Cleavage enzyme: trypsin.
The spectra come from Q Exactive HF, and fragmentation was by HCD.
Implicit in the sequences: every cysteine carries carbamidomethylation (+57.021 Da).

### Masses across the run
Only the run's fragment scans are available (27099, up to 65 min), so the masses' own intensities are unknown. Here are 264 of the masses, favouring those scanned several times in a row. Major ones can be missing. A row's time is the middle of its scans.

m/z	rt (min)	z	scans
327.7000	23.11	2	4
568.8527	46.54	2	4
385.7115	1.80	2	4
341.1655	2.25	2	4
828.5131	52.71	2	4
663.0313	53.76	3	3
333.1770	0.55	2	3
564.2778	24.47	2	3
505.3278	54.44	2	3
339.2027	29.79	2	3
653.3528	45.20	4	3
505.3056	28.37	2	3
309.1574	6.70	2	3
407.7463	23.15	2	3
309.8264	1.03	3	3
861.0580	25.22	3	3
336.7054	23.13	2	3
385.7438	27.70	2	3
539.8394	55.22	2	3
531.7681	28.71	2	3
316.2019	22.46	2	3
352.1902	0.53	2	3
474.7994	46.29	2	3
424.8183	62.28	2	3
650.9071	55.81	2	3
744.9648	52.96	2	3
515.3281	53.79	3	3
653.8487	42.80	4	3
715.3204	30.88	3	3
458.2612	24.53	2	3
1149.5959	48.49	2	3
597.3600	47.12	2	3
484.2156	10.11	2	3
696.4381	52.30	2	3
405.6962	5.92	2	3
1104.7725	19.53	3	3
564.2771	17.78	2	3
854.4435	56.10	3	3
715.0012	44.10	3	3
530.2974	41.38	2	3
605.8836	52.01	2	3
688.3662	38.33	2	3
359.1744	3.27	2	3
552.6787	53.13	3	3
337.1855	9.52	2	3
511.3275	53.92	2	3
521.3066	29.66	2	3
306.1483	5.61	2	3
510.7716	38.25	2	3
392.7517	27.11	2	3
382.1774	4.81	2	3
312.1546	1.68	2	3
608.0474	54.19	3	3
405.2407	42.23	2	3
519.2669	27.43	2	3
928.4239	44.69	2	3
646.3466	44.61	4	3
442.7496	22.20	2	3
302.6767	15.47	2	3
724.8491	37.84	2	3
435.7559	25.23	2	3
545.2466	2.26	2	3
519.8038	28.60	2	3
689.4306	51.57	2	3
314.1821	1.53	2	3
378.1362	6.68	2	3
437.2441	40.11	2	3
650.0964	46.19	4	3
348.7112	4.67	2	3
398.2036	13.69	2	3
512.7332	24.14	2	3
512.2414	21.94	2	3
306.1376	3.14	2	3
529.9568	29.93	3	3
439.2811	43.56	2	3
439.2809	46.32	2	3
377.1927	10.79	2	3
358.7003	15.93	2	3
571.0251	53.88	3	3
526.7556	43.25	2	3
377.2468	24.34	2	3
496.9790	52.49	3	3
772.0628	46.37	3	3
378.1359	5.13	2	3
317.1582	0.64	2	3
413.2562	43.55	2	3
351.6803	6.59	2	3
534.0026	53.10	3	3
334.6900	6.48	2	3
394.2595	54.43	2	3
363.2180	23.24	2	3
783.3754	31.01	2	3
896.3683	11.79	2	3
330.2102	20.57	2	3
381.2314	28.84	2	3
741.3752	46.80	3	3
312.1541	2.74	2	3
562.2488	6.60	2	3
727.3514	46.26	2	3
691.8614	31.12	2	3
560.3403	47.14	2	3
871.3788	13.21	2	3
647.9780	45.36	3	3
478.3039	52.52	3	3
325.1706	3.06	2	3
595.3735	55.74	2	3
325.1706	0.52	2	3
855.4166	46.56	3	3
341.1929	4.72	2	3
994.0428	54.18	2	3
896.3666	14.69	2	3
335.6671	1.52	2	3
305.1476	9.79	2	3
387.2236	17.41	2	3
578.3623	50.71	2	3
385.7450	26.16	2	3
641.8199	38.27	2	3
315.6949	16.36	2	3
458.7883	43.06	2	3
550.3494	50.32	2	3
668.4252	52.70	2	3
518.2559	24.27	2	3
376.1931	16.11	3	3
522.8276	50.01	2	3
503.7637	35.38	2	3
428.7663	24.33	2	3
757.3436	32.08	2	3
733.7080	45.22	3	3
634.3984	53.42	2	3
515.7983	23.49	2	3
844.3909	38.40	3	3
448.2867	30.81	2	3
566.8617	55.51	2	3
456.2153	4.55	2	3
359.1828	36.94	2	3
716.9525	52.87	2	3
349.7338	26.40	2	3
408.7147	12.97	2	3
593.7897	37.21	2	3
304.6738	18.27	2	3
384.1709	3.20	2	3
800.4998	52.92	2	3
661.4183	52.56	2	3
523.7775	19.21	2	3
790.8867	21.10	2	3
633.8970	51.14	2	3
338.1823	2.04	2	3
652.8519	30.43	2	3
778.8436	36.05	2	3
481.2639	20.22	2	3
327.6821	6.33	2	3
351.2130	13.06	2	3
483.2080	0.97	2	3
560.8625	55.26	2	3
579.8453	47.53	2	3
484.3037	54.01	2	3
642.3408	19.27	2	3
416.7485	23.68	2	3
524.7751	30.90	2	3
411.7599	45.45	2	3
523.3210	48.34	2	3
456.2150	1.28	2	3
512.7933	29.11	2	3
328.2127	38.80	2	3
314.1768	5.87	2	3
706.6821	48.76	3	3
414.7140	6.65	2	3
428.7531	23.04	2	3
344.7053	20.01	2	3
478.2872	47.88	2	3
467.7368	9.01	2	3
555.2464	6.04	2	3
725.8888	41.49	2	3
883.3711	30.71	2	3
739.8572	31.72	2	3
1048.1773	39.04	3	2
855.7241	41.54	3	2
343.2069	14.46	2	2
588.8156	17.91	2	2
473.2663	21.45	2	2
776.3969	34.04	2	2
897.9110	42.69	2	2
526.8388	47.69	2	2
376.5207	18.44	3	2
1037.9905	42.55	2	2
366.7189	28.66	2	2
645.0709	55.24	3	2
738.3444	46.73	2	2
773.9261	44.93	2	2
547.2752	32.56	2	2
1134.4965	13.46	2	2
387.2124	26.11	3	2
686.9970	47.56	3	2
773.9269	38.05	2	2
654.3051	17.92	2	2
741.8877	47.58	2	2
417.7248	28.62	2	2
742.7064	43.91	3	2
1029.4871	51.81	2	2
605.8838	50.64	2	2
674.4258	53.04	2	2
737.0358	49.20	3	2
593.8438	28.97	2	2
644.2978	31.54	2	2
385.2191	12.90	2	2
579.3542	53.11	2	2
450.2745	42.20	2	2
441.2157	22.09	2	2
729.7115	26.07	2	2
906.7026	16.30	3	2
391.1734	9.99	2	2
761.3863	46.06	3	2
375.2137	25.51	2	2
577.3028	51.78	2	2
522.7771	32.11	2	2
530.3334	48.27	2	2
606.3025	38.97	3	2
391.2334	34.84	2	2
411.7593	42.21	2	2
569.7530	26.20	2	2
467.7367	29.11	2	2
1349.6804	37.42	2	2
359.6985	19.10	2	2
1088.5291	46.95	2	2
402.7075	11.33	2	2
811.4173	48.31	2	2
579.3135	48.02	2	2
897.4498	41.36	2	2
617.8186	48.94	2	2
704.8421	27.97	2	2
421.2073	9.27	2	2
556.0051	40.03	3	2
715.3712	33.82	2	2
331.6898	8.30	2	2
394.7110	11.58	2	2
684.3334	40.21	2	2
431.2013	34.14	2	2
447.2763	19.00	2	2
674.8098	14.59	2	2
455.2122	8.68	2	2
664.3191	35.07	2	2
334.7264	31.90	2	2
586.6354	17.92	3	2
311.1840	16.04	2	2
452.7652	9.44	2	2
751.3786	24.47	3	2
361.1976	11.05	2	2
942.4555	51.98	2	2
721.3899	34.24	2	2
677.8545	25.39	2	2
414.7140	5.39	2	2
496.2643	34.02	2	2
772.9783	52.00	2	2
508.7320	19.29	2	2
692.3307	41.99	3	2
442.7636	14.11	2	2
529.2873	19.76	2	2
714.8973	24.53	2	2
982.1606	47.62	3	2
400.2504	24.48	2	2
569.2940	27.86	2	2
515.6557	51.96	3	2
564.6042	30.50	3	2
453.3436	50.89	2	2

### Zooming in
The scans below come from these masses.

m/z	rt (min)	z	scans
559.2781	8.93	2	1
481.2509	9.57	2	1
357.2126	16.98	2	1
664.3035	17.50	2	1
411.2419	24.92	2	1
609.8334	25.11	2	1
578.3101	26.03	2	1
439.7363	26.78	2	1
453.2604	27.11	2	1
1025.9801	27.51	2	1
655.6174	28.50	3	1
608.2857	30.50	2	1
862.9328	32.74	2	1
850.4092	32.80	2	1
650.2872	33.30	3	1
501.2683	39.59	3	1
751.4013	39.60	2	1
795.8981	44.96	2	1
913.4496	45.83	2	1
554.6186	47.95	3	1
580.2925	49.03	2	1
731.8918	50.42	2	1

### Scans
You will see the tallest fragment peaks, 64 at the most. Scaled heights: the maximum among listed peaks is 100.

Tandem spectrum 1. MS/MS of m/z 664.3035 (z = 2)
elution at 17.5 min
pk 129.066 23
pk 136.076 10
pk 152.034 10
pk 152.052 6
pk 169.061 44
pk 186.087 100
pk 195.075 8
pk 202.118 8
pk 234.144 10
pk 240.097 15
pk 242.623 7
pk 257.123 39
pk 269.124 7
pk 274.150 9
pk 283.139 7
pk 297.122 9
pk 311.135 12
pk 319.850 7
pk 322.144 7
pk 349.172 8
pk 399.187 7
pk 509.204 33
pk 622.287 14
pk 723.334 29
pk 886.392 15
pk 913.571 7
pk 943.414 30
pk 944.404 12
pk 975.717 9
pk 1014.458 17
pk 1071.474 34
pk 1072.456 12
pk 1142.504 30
Rank 1: GQAGAGYTICDSK, probability 99%
Fragment matches: 129.066 (internal AG), 136.076 (imm(Y)), 169.061 (b2-NH3), 186.087 (b2), 234.144 (y2), 240.097 (b3-NH3), 257.123 (b3), 297.122 (b4-NH3), 349.172 (y3), 509.204 (y4), 622.287 (y5), 723.334 (y6), 886.392 (y7), 943.414 (y8), 1014.458 (y9), 1071.474 (y10), 1142.504 (y11)

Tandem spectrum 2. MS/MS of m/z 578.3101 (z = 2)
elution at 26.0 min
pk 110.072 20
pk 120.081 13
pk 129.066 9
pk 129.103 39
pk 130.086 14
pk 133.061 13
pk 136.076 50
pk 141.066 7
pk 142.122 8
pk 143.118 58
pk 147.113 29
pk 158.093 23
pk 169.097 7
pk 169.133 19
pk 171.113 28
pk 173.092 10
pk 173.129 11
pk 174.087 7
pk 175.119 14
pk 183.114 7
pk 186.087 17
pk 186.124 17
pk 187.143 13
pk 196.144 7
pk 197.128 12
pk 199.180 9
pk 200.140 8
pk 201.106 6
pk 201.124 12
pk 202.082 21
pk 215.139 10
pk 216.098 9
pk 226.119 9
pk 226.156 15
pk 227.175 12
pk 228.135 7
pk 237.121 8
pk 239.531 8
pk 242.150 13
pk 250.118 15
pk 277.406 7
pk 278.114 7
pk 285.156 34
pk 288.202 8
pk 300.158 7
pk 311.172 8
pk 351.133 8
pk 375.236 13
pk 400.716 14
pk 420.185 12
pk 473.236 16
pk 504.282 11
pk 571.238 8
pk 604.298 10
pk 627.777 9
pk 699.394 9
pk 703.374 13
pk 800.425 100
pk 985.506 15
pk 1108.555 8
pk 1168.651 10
Rank 1: GLNAPVNDLSR, probability 99%
Fragment matches: 143.118 (a2), 158.093 (y1-NH3), 171.113 (b2), 175.119 (y1), 285.156 (b3), 311.172 (internal PVN), 375.236 (y3), 400.716 (y7^2), 473.236 (y4-NH3), 703.374 (y6), 800.425 (y7), 985.506 (y9)

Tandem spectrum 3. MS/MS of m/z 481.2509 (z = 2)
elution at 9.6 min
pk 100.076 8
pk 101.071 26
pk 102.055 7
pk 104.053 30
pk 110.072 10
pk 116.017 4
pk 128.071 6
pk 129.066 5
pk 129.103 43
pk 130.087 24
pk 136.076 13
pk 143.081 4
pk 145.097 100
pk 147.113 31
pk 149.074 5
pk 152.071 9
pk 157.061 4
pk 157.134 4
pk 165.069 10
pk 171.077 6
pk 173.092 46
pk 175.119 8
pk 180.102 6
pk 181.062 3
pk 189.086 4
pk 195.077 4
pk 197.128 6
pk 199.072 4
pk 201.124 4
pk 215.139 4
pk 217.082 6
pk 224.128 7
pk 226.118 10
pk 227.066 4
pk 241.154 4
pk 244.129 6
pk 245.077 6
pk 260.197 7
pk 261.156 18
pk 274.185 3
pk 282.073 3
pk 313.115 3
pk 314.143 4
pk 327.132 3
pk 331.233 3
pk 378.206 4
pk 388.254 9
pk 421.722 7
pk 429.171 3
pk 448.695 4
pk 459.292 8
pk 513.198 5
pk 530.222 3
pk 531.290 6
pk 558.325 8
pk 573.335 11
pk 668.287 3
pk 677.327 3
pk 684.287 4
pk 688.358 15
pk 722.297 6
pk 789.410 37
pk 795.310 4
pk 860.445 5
Rank 1: TATDNAGAIK, probability 99%
Fragment matches: 101.071 (internal AG-CO), 129.066 (internal AG), 129.103 (y1-H2O), 130.087 (y1-NH3), 145.097 (a2), 147.113 (y1), 173.092 (b2), 189.086 (internal TD-CO), 199.072 (internal TD-H2O), 217.082 (internal TD), 260.197 (y2), 314.143 (internal NAGA), 331.233 (y3), 388.254 (y4), 421.722 (y9-H2O^2), 459.292 (y5), 573.335 (y6), 688.358 (y7), 789.410 (y8), 860.445 (y9)

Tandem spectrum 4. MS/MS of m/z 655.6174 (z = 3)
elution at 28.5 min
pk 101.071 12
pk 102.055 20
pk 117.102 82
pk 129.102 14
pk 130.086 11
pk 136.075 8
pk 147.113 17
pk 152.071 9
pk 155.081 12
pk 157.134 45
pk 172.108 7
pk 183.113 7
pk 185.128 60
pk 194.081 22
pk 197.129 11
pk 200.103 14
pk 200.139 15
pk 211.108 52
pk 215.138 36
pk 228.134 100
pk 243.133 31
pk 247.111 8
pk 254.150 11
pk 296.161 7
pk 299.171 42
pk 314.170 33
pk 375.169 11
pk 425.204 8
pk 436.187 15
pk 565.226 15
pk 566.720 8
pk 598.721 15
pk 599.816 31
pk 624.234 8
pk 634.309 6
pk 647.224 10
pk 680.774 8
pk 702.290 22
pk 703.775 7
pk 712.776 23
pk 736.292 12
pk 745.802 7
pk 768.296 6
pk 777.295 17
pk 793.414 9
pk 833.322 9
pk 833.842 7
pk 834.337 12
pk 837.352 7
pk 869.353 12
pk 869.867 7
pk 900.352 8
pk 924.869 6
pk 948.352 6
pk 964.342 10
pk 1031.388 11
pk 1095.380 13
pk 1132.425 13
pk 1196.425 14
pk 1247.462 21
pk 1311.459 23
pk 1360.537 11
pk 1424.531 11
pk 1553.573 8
Rank 1: VQALEIDTM[+15.9949]DMHECEK, probability 95%; else VQALEIDTMDM[+15.9949]HECEK, probability 5%
The doubt is over which residue is modified.
Fragment matches, assuming the first: 101.071 (imm(Q)), 102.055 (imm(E)), 129.102 (y1-H2O), 130.086 (y1-NH3), 147.113 (y1), 157.134 (internal AL-CO), 172.108 (internal QA-CO), 185.128 (internal AL), 200.103 (internal QA), 200.139 (a2), 211.108 (b2-NH3), 215.138 (internal LE-CO), 228.134 (b2), 243.133 (internal LE), 296.161 (internal ALE-H2O), 299.171 (b3), 314.170 (internal ALE), 436.187 (y3), 565.226 (y4), 566.720 (y9-CH4SO^2), 598.721 (y9^2), 647.224 (y10-H2O^2), 680.774 (y11-CH4SO^2), 702.290 (y5), 703.775 (y11-H2O^2), 712.776 (y11^2), 768.296 (y12-H2O^2), 777.295 (y12^2), 833.322 (y6), 833.842 (y13^2), 834.337 (y13^2+i), 837.352 (y14-CH4SO^2), 869.353 (y14^2), 924.869 (y15-NH3^2), 948.352 (y7), 1031.388 (y8-CH4SO), 1095.380 (y8), 1196.425 (y9), 1247.462 (y10-CH4SO), 1311.459 (y10), 1360.537 (y11-CH4SO), 1424.531 (y11), 1553.573 (y12)

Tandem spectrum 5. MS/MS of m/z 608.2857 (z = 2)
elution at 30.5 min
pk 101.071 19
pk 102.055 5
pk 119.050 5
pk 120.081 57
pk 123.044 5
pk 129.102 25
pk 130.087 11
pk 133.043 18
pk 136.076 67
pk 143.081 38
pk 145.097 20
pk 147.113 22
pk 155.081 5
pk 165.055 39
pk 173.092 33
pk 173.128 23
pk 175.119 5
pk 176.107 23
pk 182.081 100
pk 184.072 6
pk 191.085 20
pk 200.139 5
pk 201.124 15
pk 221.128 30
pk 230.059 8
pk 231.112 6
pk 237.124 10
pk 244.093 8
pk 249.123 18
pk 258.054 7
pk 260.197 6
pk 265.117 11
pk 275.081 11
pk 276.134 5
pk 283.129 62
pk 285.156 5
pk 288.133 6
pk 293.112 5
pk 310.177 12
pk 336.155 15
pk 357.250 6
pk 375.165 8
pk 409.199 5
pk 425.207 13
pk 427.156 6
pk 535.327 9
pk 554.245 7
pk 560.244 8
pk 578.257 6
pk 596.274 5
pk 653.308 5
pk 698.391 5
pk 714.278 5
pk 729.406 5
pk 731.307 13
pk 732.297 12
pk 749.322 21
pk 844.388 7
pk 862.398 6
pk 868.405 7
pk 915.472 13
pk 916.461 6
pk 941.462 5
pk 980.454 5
Rank 1: FTGSGGANGIATY, probability 99%
Fragment matches: 120.081 (imm(F)), 136.076 (imm(Y)), 145.097 (internal AT-CO), 155.081 (internal AT-H2O), 173.092 (internal AT), 182.081 (y1), 221.128 (a2), 231.112 (b2-H2O), 249.123 (b2), 265.117 (y2-H2O), 283.129 (y2), 285.156 (internal NGI), 288.133 (b3-H2O), 336.155 (y3-H2O), 375.165 (b4-H2O), 560.244 (b7-H2O), 578.257 (b7), 731.307 (b9-H2O), 732.297 (b9-NH3), 749.322 (b9), 844.388 (b10-H2O), 862.398 (b10)

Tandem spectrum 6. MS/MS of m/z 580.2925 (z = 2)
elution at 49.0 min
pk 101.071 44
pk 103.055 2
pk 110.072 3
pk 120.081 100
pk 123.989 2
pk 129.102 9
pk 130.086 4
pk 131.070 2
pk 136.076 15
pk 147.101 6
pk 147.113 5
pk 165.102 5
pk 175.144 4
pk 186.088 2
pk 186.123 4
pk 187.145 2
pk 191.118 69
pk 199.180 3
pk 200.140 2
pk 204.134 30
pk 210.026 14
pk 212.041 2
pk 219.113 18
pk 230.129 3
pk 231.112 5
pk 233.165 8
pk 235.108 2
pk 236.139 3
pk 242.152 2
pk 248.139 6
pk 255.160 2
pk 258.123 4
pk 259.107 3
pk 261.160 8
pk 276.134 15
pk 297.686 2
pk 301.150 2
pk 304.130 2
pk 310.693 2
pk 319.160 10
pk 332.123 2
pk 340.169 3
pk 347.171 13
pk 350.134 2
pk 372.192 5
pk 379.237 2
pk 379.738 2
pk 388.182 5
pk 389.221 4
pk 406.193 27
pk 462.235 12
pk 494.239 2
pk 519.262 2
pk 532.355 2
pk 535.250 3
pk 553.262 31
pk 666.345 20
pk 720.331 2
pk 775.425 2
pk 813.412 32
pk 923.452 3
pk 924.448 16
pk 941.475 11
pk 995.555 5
Rank 1: AFQFLFSDGK, probability 99%
Fragment matches: 101.071 (imm(Q)), 120.081 (imm(F)), 129.102 (y1-H2O), 130.086 (y1-NH3), 147.113 (y1), 186.123 (y2-H2O), 191.118 (a2), 204.134 (y2), 219.113 (b2), 233.165 (internal FL-CO), 235.108 (internal FS), 248.139 (internal FQ-CO), 261.160 (internal FL), 276.134 (internal FQ), 301.150 (y3-H2O), 319.160 (y3), 332.123 (internal FSD-H2O), 347.171 (b3), 350.134 (internal FSD), 388.182 (y4-H2O), 389.221 (internal QFL), 406.193 (y4), 462.235 (y8-H2O^2), 494.239 (b4), 535.250 (y5-H2O), 553.262 (y5), 666.345 (y6), 813.412 (y7), 924.448 (y8-NH3), 941.475 (y8)

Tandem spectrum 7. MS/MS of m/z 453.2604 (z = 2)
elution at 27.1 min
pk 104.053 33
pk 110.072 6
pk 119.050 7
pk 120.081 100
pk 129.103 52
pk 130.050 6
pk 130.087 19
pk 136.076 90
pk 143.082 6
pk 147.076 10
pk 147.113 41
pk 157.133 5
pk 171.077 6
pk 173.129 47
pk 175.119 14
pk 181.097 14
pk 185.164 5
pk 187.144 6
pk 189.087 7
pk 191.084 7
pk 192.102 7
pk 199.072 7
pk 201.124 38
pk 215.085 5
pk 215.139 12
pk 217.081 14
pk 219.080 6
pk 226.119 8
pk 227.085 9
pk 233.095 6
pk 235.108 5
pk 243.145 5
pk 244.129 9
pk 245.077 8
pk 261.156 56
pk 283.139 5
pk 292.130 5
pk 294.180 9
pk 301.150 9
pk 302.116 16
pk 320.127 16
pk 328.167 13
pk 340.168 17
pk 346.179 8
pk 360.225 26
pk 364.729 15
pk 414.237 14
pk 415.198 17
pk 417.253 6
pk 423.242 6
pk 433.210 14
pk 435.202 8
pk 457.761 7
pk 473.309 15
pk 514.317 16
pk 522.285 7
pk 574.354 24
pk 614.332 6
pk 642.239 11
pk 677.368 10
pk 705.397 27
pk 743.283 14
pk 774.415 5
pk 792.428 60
Rank 1: ISMTLVNK, probability 99%
Fragment matches: 104.053 (imm(M)), 129.103 (y1-H2O), 130.087 (y1-NH3), 147.113 (y1), 173.129 (a2), 201.124 (b2), 243.145 (y2-H2O), 244.129 (y2-NH3), 261.156 (y2), 302.116 (internal SMT-H2O), 320.127 (internal SMT), 328.167 (internal MTL-H2O), 346.179 (internal MTL), 360.225 (y3), 415.198 (b4-H2O), 433.210 (b4), 473.309 (y4), 574.354 (y5), 705.397 (y6), 774.415 (y7-H2O), 792.428 (y7)

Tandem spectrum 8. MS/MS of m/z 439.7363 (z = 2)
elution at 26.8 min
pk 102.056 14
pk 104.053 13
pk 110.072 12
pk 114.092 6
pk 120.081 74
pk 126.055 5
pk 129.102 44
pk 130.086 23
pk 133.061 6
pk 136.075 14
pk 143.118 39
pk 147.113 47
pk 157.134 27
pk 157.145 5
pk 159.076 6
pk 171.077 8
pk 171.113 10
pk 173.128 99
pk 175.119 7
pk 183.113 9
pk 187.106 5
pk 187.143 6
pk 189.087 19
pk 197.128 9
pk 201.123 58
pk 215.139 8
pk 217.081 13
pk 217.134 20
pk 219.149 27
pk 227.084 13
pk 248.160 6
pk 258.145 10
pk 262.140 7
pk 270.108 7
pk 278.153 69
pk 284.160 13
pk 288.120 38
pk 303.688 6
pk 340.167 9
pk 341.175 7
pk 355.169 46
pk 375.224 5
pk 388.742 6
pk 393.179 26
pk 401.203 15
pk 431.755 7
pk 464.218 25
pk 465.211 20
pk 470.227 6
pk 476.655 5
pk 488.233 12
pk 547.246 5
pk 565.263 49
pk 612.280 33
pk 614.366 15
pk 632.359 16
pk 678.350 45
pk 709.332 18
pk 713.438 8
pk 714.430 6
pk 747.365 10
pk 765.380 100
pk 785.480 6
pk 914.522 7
Rank 1: ISLTADMK, probability 99%
Fragment matches: 104.053 (imm(M)), 129.102 (y1-H2O), 130.086 (y1-NH3), 147.113 (y1), 173.128 (a2), 183.113 (b2-H2O), 187.143 (internal LT-CO), 197.128 (internal LT-H2O), 201.123 (b2), 215.139 (internal LT), 270.108 (internal TAD-H2O), 278.153 (y2), 288.120 (internal TAD), 393.179 (y3), 401.203 (internal LTAD), 464.218 (y4), 565.263 (y5), 678.350 (y6), 747.365 (y7-H2O), 765.380 (y7)

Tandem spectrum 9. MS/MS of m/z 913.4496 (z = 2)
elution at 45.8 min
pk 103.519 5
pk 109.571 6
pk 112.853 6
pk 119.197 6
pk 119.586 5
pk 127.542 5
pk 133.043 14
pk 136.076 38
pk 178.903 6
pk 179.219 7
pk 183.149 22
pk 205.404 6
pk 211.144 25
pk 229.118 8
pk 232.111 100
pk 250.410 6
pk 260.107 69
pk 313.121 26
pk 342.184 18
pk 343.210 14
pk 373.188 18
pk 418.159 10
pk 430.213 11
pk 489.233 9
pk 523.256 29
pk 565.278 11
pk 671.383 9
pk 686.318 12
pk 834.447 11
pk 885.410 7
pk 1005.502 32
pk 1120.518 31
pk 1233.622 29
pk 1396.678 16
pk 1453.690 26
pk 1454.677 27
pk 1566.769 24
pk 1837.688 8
Rank 1: CVLGYIDGNYLNTPAR, probability 99%
Fragment matches: 133.043 (a1), 136.076 (imm(Y)), 229.118 (internal ID), 232.111 (a2), 260.107 (b2), 343.210 (y3), 373.188 (b3), 430.213 (b4), 671.383 (y6), 834.447 (y7), 1005.502 (y9), 1120.518 (y10), 1233.622 (y11), 1396.678 (y12), 1453.690 (y13), 1566.769 (y14)

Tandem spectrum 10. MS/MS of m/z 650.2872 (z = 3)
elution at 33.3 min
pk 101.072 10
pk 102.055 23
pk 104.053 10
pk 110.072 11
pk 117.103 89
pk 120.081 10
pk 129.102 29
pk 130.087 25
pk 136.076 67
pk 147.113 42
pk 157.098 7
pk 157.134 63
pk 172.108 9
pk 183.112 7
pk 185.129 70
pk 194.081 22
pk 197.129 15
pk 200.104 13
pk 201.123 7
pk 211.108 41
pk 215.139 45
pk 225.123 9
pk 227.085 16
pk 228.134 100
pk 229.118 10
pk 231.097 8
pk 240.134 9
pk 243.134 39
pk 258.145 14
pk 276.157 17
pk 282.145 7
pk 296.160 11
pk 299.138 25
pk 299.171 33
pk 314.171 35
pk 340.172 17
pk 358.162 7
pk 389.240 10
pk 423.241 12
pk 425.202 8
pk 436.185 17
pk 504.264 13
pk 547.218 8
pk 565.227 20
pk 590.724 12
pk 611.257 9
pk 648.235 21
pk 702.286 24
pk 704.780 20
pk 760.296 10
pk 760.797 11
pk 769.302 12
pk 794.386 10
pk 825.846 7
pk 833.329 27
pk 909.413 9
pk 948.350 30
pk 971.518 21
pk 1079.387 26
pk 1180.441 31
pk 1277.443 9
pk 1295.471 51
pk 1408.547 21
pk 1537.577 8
Against scan 4, the neutral mass is about 15.99 Da lighter. The peaks in common include that scan's b2, b3, y1, y3, y4, y5, y6 and y7. Moved by the same mass, divided by the ion's charge: that scan's y8 to 1079.387, y9 to 1180.441, y9^2 to 590.724, y10 to 1295.471, y11 to 1408.547.
Rank 1: VQALEIDTMDMHECEK, probability 99%
Fragment matches: 101.072 (imm(Q)), 102.055 (imm(E)), 104.053 (imm(M)), 110.072 (imm(H)), 129.102 (y1-H2O), 130.087 (y1-NH3), 147.113 (y1), 157.134 (internal AL-CO), 172.108 (internal QA-CO), 185.129 (internal AL), 200.104 (internal QA), 201.123 (internal ID-CO), 211.108 (b2-NH3), 215.139 (internal LE-CO), 225.123 (internal LE-H2O), 228.134 (b2), 229.118 (internal ID), 243.134 (internal LE), 258.145 (y2-H2O), 276.157 (y2), 282.145 (b3-NH3), 296.160 (internal ALE-H2O), 299.171 (b3), 314.171 (internal ALE), 358.162 (internal EID), 436.185 (y3), 547.218 (y4-H2O), 565.227 (y4), 590.724 (y9^2), 648.235 (y10^2), 702.286 (y5), 704.780 (y11^2), 760.296 (y12-H2O^2), 760.797 (y12-NH3^2), 769.302 (y12^2), 825.846 (y13^2), 833.329 (y6), 948.350 (y7), 1079.387 (y8), 1180.441 (y9), 1277.443 (y10-H2O), 1295.471 (y10), 1408.547 (y11), 1537.577 (y12)

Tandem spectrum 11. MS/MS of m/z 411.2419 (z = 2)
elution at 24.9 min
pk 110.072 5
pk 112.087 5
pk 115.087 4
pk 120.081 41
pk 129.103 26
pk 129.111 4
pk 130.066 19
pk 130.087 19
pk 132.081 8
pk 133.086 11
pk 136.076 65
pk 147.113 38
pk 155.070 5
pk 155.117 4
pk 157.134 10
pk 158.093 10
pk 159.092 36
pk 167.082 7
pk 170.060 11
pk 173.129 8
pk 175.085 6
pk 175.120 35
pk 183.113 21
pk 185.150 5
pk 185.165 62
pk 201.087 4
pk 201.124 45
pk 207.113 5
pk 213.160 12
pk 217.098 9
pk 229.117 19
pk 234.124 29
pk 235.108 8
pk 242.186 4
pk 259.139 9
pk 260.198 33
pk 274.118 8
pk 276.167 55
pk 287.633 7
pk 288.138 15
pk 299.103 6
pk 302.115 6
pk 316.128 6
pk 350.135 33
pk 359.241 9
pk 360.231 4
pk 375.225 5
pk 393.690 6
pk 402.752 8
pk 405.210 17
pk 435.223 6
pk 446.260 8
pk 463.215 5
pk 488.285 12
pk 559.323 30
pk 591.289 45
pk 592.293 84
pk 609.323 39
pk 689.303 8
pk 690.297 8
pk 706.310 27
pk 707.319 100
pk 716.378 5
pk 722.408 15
Rank 1: VLYADIK, probability 99%
Fragment matches: 129.103 (y1-H2O), 130.087 (y1-NH3), 136.076 (imm(Y)), 147.113 (y1), 185.165 (a2), 213.160 (b2), 242.186 (y2-H2O), 260.198 (y2), 350.135 (internal YAD), 375.225 (y3), 446.260 (y4), 592.293 (y5-NH3), 609.323 (y5), 722.408 (y6)

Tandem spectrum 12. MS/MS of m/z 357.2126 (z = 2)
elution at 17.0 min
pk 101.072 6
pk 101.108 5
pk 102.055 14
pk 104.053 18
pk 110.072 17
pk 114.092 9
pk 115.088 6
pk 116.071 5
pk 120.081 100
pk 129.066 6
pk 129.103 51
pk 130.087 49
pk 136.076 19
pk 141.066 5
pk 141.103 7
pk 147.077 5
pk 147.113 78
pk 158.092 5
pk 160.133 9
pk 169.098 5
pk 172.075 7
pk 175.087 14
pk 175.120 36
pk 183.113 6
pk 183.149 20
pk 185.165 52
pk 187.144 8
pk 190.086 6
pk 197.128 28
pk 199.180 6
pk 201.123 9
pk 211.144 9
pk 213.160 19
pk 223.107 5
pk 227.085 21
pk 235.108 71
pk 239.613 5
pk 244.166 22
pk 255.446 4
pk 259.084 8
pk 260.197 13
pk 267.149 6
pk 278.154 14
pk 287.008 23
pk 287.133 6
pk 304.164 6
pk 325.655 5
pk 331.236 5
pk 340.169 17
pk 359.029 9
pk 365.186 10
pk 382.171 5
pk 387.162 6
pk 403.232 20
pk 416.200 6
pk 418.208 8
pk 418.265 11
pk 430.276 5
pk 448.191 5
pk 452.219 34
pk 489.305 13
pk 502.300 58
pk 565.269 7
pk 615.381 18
Rank 1: unknown

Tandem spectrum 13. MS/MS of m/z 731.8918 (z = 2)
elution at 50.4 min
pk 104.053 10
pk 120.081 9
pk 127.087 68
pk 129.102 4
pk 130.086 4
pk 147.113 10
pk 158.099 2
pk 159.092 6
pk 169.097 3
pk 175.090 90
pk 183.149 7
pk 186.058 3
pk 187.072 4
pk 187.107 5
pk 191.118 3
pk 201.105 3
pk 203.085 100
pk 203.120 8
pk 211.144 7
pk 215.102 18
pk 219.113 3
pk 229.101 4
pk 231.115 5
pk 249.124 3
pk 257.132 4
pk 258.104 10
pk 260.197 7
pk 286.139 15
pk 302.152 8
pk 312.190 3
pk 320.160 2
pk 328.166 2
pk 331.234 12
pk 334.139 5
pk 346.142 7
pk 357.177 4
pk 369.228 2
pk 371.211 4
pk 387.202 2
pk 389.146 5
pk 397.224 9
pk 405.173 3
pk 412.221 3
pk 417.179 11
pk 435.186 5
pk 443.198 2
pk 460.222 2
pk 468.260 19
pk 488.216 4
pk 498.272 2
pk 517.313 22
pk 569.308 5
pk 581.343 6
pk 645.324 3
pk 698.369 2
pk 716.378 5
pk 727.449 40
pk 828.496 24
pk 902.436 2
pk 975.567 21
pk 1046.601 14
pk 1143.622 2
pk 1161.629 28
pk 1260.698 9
Rank 1: AMVDAFTPIWALK, probability 99%
Fragment matches: 104.053 (imm(M)), 120.081 (imm(F)), 129.102 (y1-H2O), 130.086 (y1-NH3), 147.113 (y1), 159.092 (imm(W)), 175.090 (a2), 183.149 (internal PI-CO), 187.072 (internal DA), 187.107 (internal VD-CO), 191.118 (internal AF-CO), 203.085 (b2), 203.120 (internal MV-CO), 211.144 (internal PI), 215.102 (internal VD), 219.113 (internal AF), 231.115 (internal MV), 249.124 (internal FT), 260.197 (y2), 286.139 (internal VDA), 302.152 (b3), 312.190 (internal TPI), 320.160 (internal AFT), 331.234 (y3), 334.139 (internal DAF), 346.142 (internal MVD), 397.224 (internal PIW), 417.179 (b4), 435.186 (internal DAFT), 460.222 (a5), 468.260 (internal PIWA), 488.216 (b5), 498.272 (internal TPIW), 517.313 (y4), 581.343 (internal PIWAL), 727.449 (y6), 828.496 (y7), 975.567 (y8), 1046.601 (y9), 1143.622 (y10-H2O), 1161.629 (y10), 1260.698 (y11)

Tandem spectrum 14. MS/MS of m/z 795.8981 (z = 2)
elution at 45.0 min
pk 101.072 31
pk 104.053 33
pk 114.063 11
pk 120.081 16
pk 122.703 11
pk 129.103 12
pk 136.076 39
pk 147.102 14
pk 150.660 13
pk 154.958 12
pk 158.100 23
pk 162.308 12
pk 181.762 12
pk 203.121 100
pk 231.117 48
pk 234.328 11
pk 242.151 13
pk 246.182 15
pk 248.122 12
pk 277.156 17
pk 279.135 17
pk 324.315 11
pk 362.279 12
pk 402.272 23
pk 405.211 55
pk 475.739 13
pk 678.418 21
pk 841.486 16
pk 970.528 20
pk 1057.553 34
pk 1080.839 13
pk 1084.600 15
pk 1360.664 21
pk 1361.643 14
Rank 1: MVATMSEYYIGVVK, probability 99%
Fragment matches: 104.053 (imm(M)), 129.103 (y1-H2O), 136.076 (imm(Y)), 203.121 (a2), 231.117 (b2), 246.182 (y2), 277.156 (internal YI), 402.272 (y4), 678.418 (y6), 841.486 (y7), 970.528 (y8), 1057.553 (y9)

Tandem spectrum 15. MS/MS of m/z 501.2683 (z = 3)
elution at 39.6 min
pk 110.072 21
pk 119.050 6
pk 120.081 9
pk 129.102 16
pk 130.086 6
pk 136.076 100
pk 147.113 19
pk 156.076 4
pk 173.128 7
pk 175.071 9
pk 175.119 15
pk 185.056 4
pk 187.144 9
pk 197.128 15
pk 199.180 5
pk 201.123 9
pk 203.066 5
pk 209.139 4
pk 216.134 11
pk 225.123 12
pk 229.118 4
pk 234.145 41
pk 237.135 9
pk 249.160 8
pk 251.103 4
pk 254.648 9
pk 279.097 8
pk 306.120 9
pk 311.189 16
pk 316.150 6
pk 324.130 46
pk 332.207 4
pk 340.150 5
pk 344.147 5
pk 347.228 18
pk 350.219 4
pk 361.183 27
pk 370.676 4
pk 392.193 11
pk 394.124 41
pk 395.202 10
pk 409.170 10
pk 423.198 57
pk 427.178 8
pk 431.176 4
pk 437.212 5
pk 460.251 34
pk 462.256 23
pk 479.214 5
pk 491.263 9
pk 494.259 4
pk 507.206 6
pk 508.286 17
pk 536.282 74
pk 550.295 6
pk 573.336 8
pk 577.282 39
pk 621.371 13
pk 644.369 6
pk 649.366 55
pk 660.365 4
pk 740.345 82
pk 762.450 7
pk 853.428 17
Rank 1: GEHVLIIYDDLSK, probability 99%
Fragment matches: 110.072 (imm(H)), 129.102 (y1-H2O), 130.086 (y1-NH3), 136.076 (imm(Y)), 147.113 (y1), 173.128 (internal LS-CO), 201.123 (internal LS), 209.139 (internal HV-CO), 216.134 (y2-H2O), 229.118 (internal DL), 234.145 (y2), 237.135 (internal HV), 251.103 (internal YD-CO), 279.097 (internal YD), 306.120 (b3-H2O), 316.150 (internal DLS), 324.130 (b3), 344.147 (internal DDL), 347.228 (y3), 350.219 (internal HVL), 370.676 (y6^2), 394.124 (internal YDD), 395.202 (a4), 423.198 (b4), 431.176 (internal DDLS), 462.256 (y4), 507.206 (internal IYDD), 508.286 (a5), 536.282 (b5), 577.282 (y5), 621.371 (a6), 649.366 (b6), 740.345 (y6), 762.450 (b7), 853.428 (y7)

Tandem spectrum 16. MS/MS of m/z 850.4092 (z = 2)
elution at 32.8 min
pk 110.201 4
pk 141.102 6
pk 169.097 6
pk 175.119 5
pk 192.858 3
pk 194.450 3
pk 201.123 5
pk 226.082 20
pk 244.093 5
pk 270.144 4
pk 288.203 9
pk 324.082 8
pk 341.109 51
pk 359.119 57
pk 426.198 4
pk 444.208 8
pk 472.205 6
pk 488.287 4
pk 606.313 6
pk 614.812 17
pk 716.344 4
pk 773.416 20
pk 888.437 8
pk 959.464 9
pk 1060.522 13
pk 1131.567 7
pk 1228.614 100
Rank 1: ENDIPATADGEVAEIR, probability 99%
Fragment matches: 141.102 (internal PA-CO), 169.097 (internal PA), 175.119 (y1), 226.082 (b2-H2O), 244.093 (b2), 270.144 (internal PAT), 288.203 (y2), 341.109 (b3-H2O), 359.119 (b3), 444.208 (a4), 472.205 (b4), 488.287 (y4), 614.812 (y12^2), 773.416 (y7), 888.437 (y8), 959.464 (y9), 1060.522 (y10), 1131.567 (y11), 1228.614 (y12)

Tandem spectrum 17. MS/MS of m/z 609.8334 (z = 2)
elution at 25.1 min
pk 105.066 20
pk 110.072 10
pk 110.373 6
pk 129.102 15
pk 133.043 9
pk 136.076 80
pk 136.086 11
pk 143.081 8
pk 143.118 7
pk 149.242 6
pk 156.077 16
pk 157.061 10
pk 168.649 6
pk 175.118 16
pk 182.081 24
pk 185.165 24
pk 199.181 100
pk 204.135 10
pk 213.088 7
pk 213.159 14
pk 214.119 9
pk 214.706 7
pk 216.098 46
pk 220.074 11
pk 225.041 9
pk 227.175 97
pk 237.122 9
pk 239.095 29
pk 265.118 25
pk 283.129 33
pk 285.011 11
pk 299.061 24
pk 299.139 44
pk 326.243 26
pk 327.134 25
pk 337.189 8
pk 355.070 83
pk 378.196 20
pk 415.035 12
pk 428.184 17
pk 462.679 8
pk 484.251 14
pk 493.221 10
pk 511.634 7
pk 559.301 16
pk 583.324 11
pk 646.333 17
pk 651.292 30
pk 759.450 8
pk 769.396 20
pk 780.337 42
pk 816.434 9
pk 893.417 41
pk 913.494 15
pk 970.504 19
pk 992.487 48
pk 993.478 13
Rank 1: IIVIEGTDSSGK, probability 99%
Fragment matches: 129.102 (y1-H2O), 199.181 (a2), 204.135 (y2), 227.175 (b2), 326.243 (b3), 378.196 (y4), 493.221 (y5), 651.292 (y7), 780.337 (y8), 893.417 (y9), 992.487 (y10)

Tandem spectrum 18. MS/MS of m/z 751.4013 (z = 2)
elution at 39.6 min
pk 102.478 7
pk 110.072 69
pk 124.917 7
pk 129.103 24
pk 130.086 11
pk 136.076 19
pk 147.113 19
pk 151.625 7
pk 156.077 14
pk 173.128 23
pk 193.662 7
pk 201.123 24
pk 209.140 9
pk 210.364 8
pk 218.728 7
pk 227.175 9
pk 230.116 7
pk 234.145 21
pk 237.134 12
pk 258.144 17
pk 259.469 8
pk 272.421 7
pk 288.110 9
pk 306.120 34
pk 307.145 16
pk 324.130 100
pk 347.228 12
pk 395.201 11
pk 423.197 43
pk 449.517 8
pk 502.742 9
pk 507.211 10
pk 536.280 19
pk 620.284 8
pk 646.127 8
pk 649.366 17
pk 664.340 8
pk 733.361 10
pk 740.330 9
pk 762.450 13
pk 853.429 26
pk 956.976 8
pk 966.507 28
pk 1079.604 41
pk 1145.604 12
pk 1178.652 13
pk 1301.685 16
Same neutral mass as scan 15, at another charge and at about the same time. Recurring here: scan 15's b4, b5, b6, b7, y1, y2, y3 and y7.
Rank 1: GEHVLIIYDDLSK, probability 99%
Fragment matches: 110.072 (imm(H)), 129.103 (y1-H2O), 130.086 (y1-NH3), 136.076 (imm(Y)), 147.113 (y1), 173.128 (internal LS-CO), 201.123 (internal LS), 209.140 (internal HV-CO), 227.175 (internal LI), 234.145 (y2), 237.134 (internal HV), 306.120 (b3-H2O), 324.130 (b3), 347.228 (y3), 395.201 (a4), 423.197 (b4), 507.211 (internal IYDD), 536.280 (b5), 649.366 (b6), 762.450 (b7), 853.429 (y7), 966.507 (y8), 1079.604 (y9)

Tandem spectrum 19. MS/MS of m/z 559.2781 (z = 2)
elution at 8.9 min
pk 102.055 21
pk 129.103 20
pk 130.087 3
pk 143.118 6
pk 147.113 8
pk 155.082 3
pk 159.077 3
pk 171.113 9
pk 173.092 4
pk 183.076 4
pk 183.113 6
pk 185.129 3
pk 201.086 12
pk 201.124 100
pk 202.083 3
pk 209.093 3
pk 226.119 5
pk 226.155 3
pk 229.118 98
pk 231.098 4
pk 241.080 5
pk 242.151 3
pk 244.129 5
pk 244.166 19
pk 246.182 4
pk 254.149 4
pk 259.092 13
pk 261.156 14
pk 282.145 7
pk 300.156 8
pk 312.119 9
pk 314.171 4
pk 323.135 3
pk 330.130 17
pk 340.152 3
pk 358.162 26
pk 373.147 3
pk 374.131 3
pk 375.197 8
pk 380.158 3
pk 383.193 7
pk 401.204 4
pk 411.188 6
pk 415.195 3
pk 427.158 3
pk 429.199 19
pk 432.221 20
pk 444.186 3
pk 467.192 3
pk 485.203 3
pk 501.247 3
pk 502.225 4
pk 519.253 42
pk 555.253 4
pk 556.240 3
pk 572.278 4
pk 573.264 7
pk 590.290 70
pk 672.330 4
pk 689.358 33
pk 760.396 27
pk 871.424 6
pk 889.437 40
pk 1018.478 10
Rank 1: VEEAVASGNNK, probability 99%
Fragment matches: 102.055 (imm(E)), 129.103 (y1-H2O), 130.087 (y1-NH3), 143.118 (internal AV-CO), 147.113 (y1), 159.077 (internal AS), 171.113 (internal AV), 173.092 (internal EA-CO), 183.076 (internal EA-H2O), 201.086 (internal EA), 201.124 (a2), 229.118 (b2), 231.098 (internal EE-CO), 241.080 (internal EE-H2O), 242.151 (internal AVA), 244.129 (y2-NH3), 259.092 (internal EE), 261.156 (y2), 282.145 (internal EAV-H2O), 300.156 (internal EAV), 312.119 (internal EEA-H2O), 330.130 (internal EEA), 340.152 (b3-H2O), 358.162 (b3), 373.147 (internal SGNN), 375.197 (y3), 401.204 (a4), 411.188 (b4-H2O), 415.195 (y4-NH3), 429.199 (b4), 432.221 (y4), 501.247 (y5-H2O), 502.225 (y5-NH3), 519.253 (y5), 572.278 (y6-H2O), 573.264 (y6-NH3), 590.290 (y6), 672.330 (y7-NH3), 689.358 (y7), 760.396 (y8), 871.424 (y9-H2O), 889.437 (y9), 1018.478 (y10)

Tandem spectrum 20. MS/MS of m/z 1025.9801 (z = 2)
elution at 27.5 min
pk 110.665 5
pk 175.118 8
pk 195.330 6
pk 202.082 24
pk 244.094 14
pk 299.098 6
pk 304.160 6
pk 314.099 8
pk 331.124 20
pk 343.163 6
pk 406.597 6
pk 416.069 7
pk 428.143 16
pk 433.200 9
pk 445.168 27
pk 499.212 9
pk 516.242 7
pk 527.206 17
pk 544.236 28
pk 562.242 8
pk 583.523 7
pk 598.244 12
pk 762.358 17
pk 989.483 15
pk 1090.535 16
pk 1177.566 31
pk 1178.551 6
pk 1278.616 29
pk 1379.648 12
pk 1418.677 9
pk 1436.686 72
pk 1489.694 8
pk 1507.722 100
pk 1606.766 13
Rank 1: SNENVAGTTSTNLSLEEER, probability 99%
Fragment matches: 175.118 (y1), 202.082 (b2), 244.094 (internal NE), 304.160 (y2), 314.099 (b3-NH3), 331.124 (b3), 428.143 (b4-NH3), 433.200 (y3), 445.168 (b4), 516.242 (a5), 527.206 (b5-NH3), 544.236 (b5), 562.242 (y4), 598.244 (b6-NH3), 762.358 (y6), 989.483 (y8), 1090.535 (y9), 1177.566 (y10), 1278.616 (y11), 1379.648 (y12), 1418.677 (y13-H2O), 1436.686 (y13), 1489.694 (b15), 1507.722 (y14), 1606.766 (y15)

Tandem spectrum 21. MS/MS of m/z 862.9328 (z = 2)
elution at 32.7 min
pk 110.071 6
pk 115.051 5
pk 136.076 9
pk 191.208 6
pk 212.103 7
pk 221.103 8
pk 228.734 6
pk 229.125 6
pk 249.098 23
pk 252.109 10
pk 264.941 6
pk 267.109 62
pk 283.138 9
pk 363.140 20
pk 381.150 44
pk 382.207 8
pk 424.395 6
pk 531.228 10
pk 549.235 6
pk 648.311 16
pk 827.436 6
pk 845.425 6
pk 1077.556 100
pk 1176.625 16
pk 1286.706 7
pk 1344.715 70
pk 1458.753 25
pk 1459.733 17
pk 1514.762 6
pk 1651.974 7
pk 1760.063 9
Rank 1: EHNPAVPYTVEEIAR, probability 90%
Fragment matches: 110.071 (imm(H)), 136.076 (imm(Y)), 212.103 (internal NP), 229.125 (y2-NH3), 249.098 (b2-H2O), 252.109 (internal HN), 267.109 (b2), 283.138 (internal NPA), 363.140 (b3-H2O), 381.150 (b3), 382.207 (internal NPAV), 531.228 (b5-H2O), 549.235 (b5), 648.311 (b6), 1077.556 (y9), 1176.625 (y10), 1344.715 (y12), 1458.753 (y13)

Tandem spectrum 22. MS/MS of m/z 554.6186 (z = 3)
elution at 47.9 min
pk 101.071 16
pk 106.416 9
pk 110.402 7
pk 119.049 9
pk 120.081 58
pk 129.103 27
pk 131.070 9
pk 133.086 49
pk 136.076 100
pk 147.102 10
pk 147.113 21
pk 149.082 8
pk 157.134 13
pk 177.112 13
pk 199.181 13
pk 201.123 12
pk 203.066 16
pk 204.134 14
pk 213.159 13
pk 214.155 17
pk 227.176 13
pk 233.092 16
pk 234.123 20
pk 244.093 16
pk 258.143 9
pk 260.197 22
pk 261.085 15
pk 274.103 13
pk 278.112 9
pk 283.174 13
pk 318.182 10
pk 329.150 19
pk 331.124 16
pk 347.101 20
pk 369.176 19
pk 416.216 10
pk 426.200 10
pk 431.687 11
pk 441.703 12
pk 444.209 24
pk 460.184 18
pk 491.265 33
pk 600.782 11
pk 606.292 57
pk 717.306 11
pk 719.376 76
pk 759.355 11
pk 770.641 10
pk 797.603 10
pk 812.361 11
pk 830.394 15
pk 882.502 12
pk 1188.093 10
Rank 1: ISDQISDAILDACLK, probability 99%
Fragment matches: 101.071 (imm(Q)), 129.103 (y1-H2O), 147.113 (y1), 201.123 (b2), 260.197 (y2), 274.103 (internal SDA), 331.124 (internal SDQ), 347.101 (internal DAC), 416.216 (a4), 426.200 (b4-H2O), 444.209 (b4), 460.184 (internal LDAC), 491.265 (y4), 606.292 (y5), 719.376 (y6), 759.355 (b7), 830.394 (b8)

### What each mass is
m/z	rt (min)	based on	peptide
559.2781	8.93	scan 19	VEEAVASGNNK
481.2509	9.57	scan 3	TATDNAGAIK
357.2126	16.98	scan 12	unassigned
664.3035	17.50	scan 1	GQAGAGYTICDSK
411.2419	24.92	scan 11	VLYADIK
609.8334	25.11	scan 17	IIVIEGTDSSGK
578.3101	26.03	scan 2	GLNAPVNDLSR
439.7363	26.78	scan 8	ISLTADMK
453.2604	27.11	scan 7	ISMTLVNK
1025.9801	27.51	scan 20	SNENVAGTTSTNLSLEEER
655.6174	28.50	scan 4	VQALEIDTM[+15.9949]DMHECEK (site uncertain)
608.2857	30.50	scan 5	FTGSGGANGIATY
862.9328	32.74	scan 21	EHNPAVPYTVEEIAR
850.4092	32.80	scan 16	ENDIPATADGEVAEIR
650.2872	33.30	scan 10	VQALEIDTMDMHECEK
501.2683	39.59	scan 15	GEHVLIIYDDLSK
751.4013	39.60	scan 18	GEHVLIIYDDLSK
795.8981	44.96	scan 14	MVATMSEYYIGVVK
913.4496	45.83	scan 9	CVLGYIDGNYLNTPAR
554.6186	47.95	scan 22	ISDQISDAILDACLK
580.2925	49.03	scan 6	AFQFLFSDGK
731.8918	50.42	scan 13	AMVDAFTPIWALK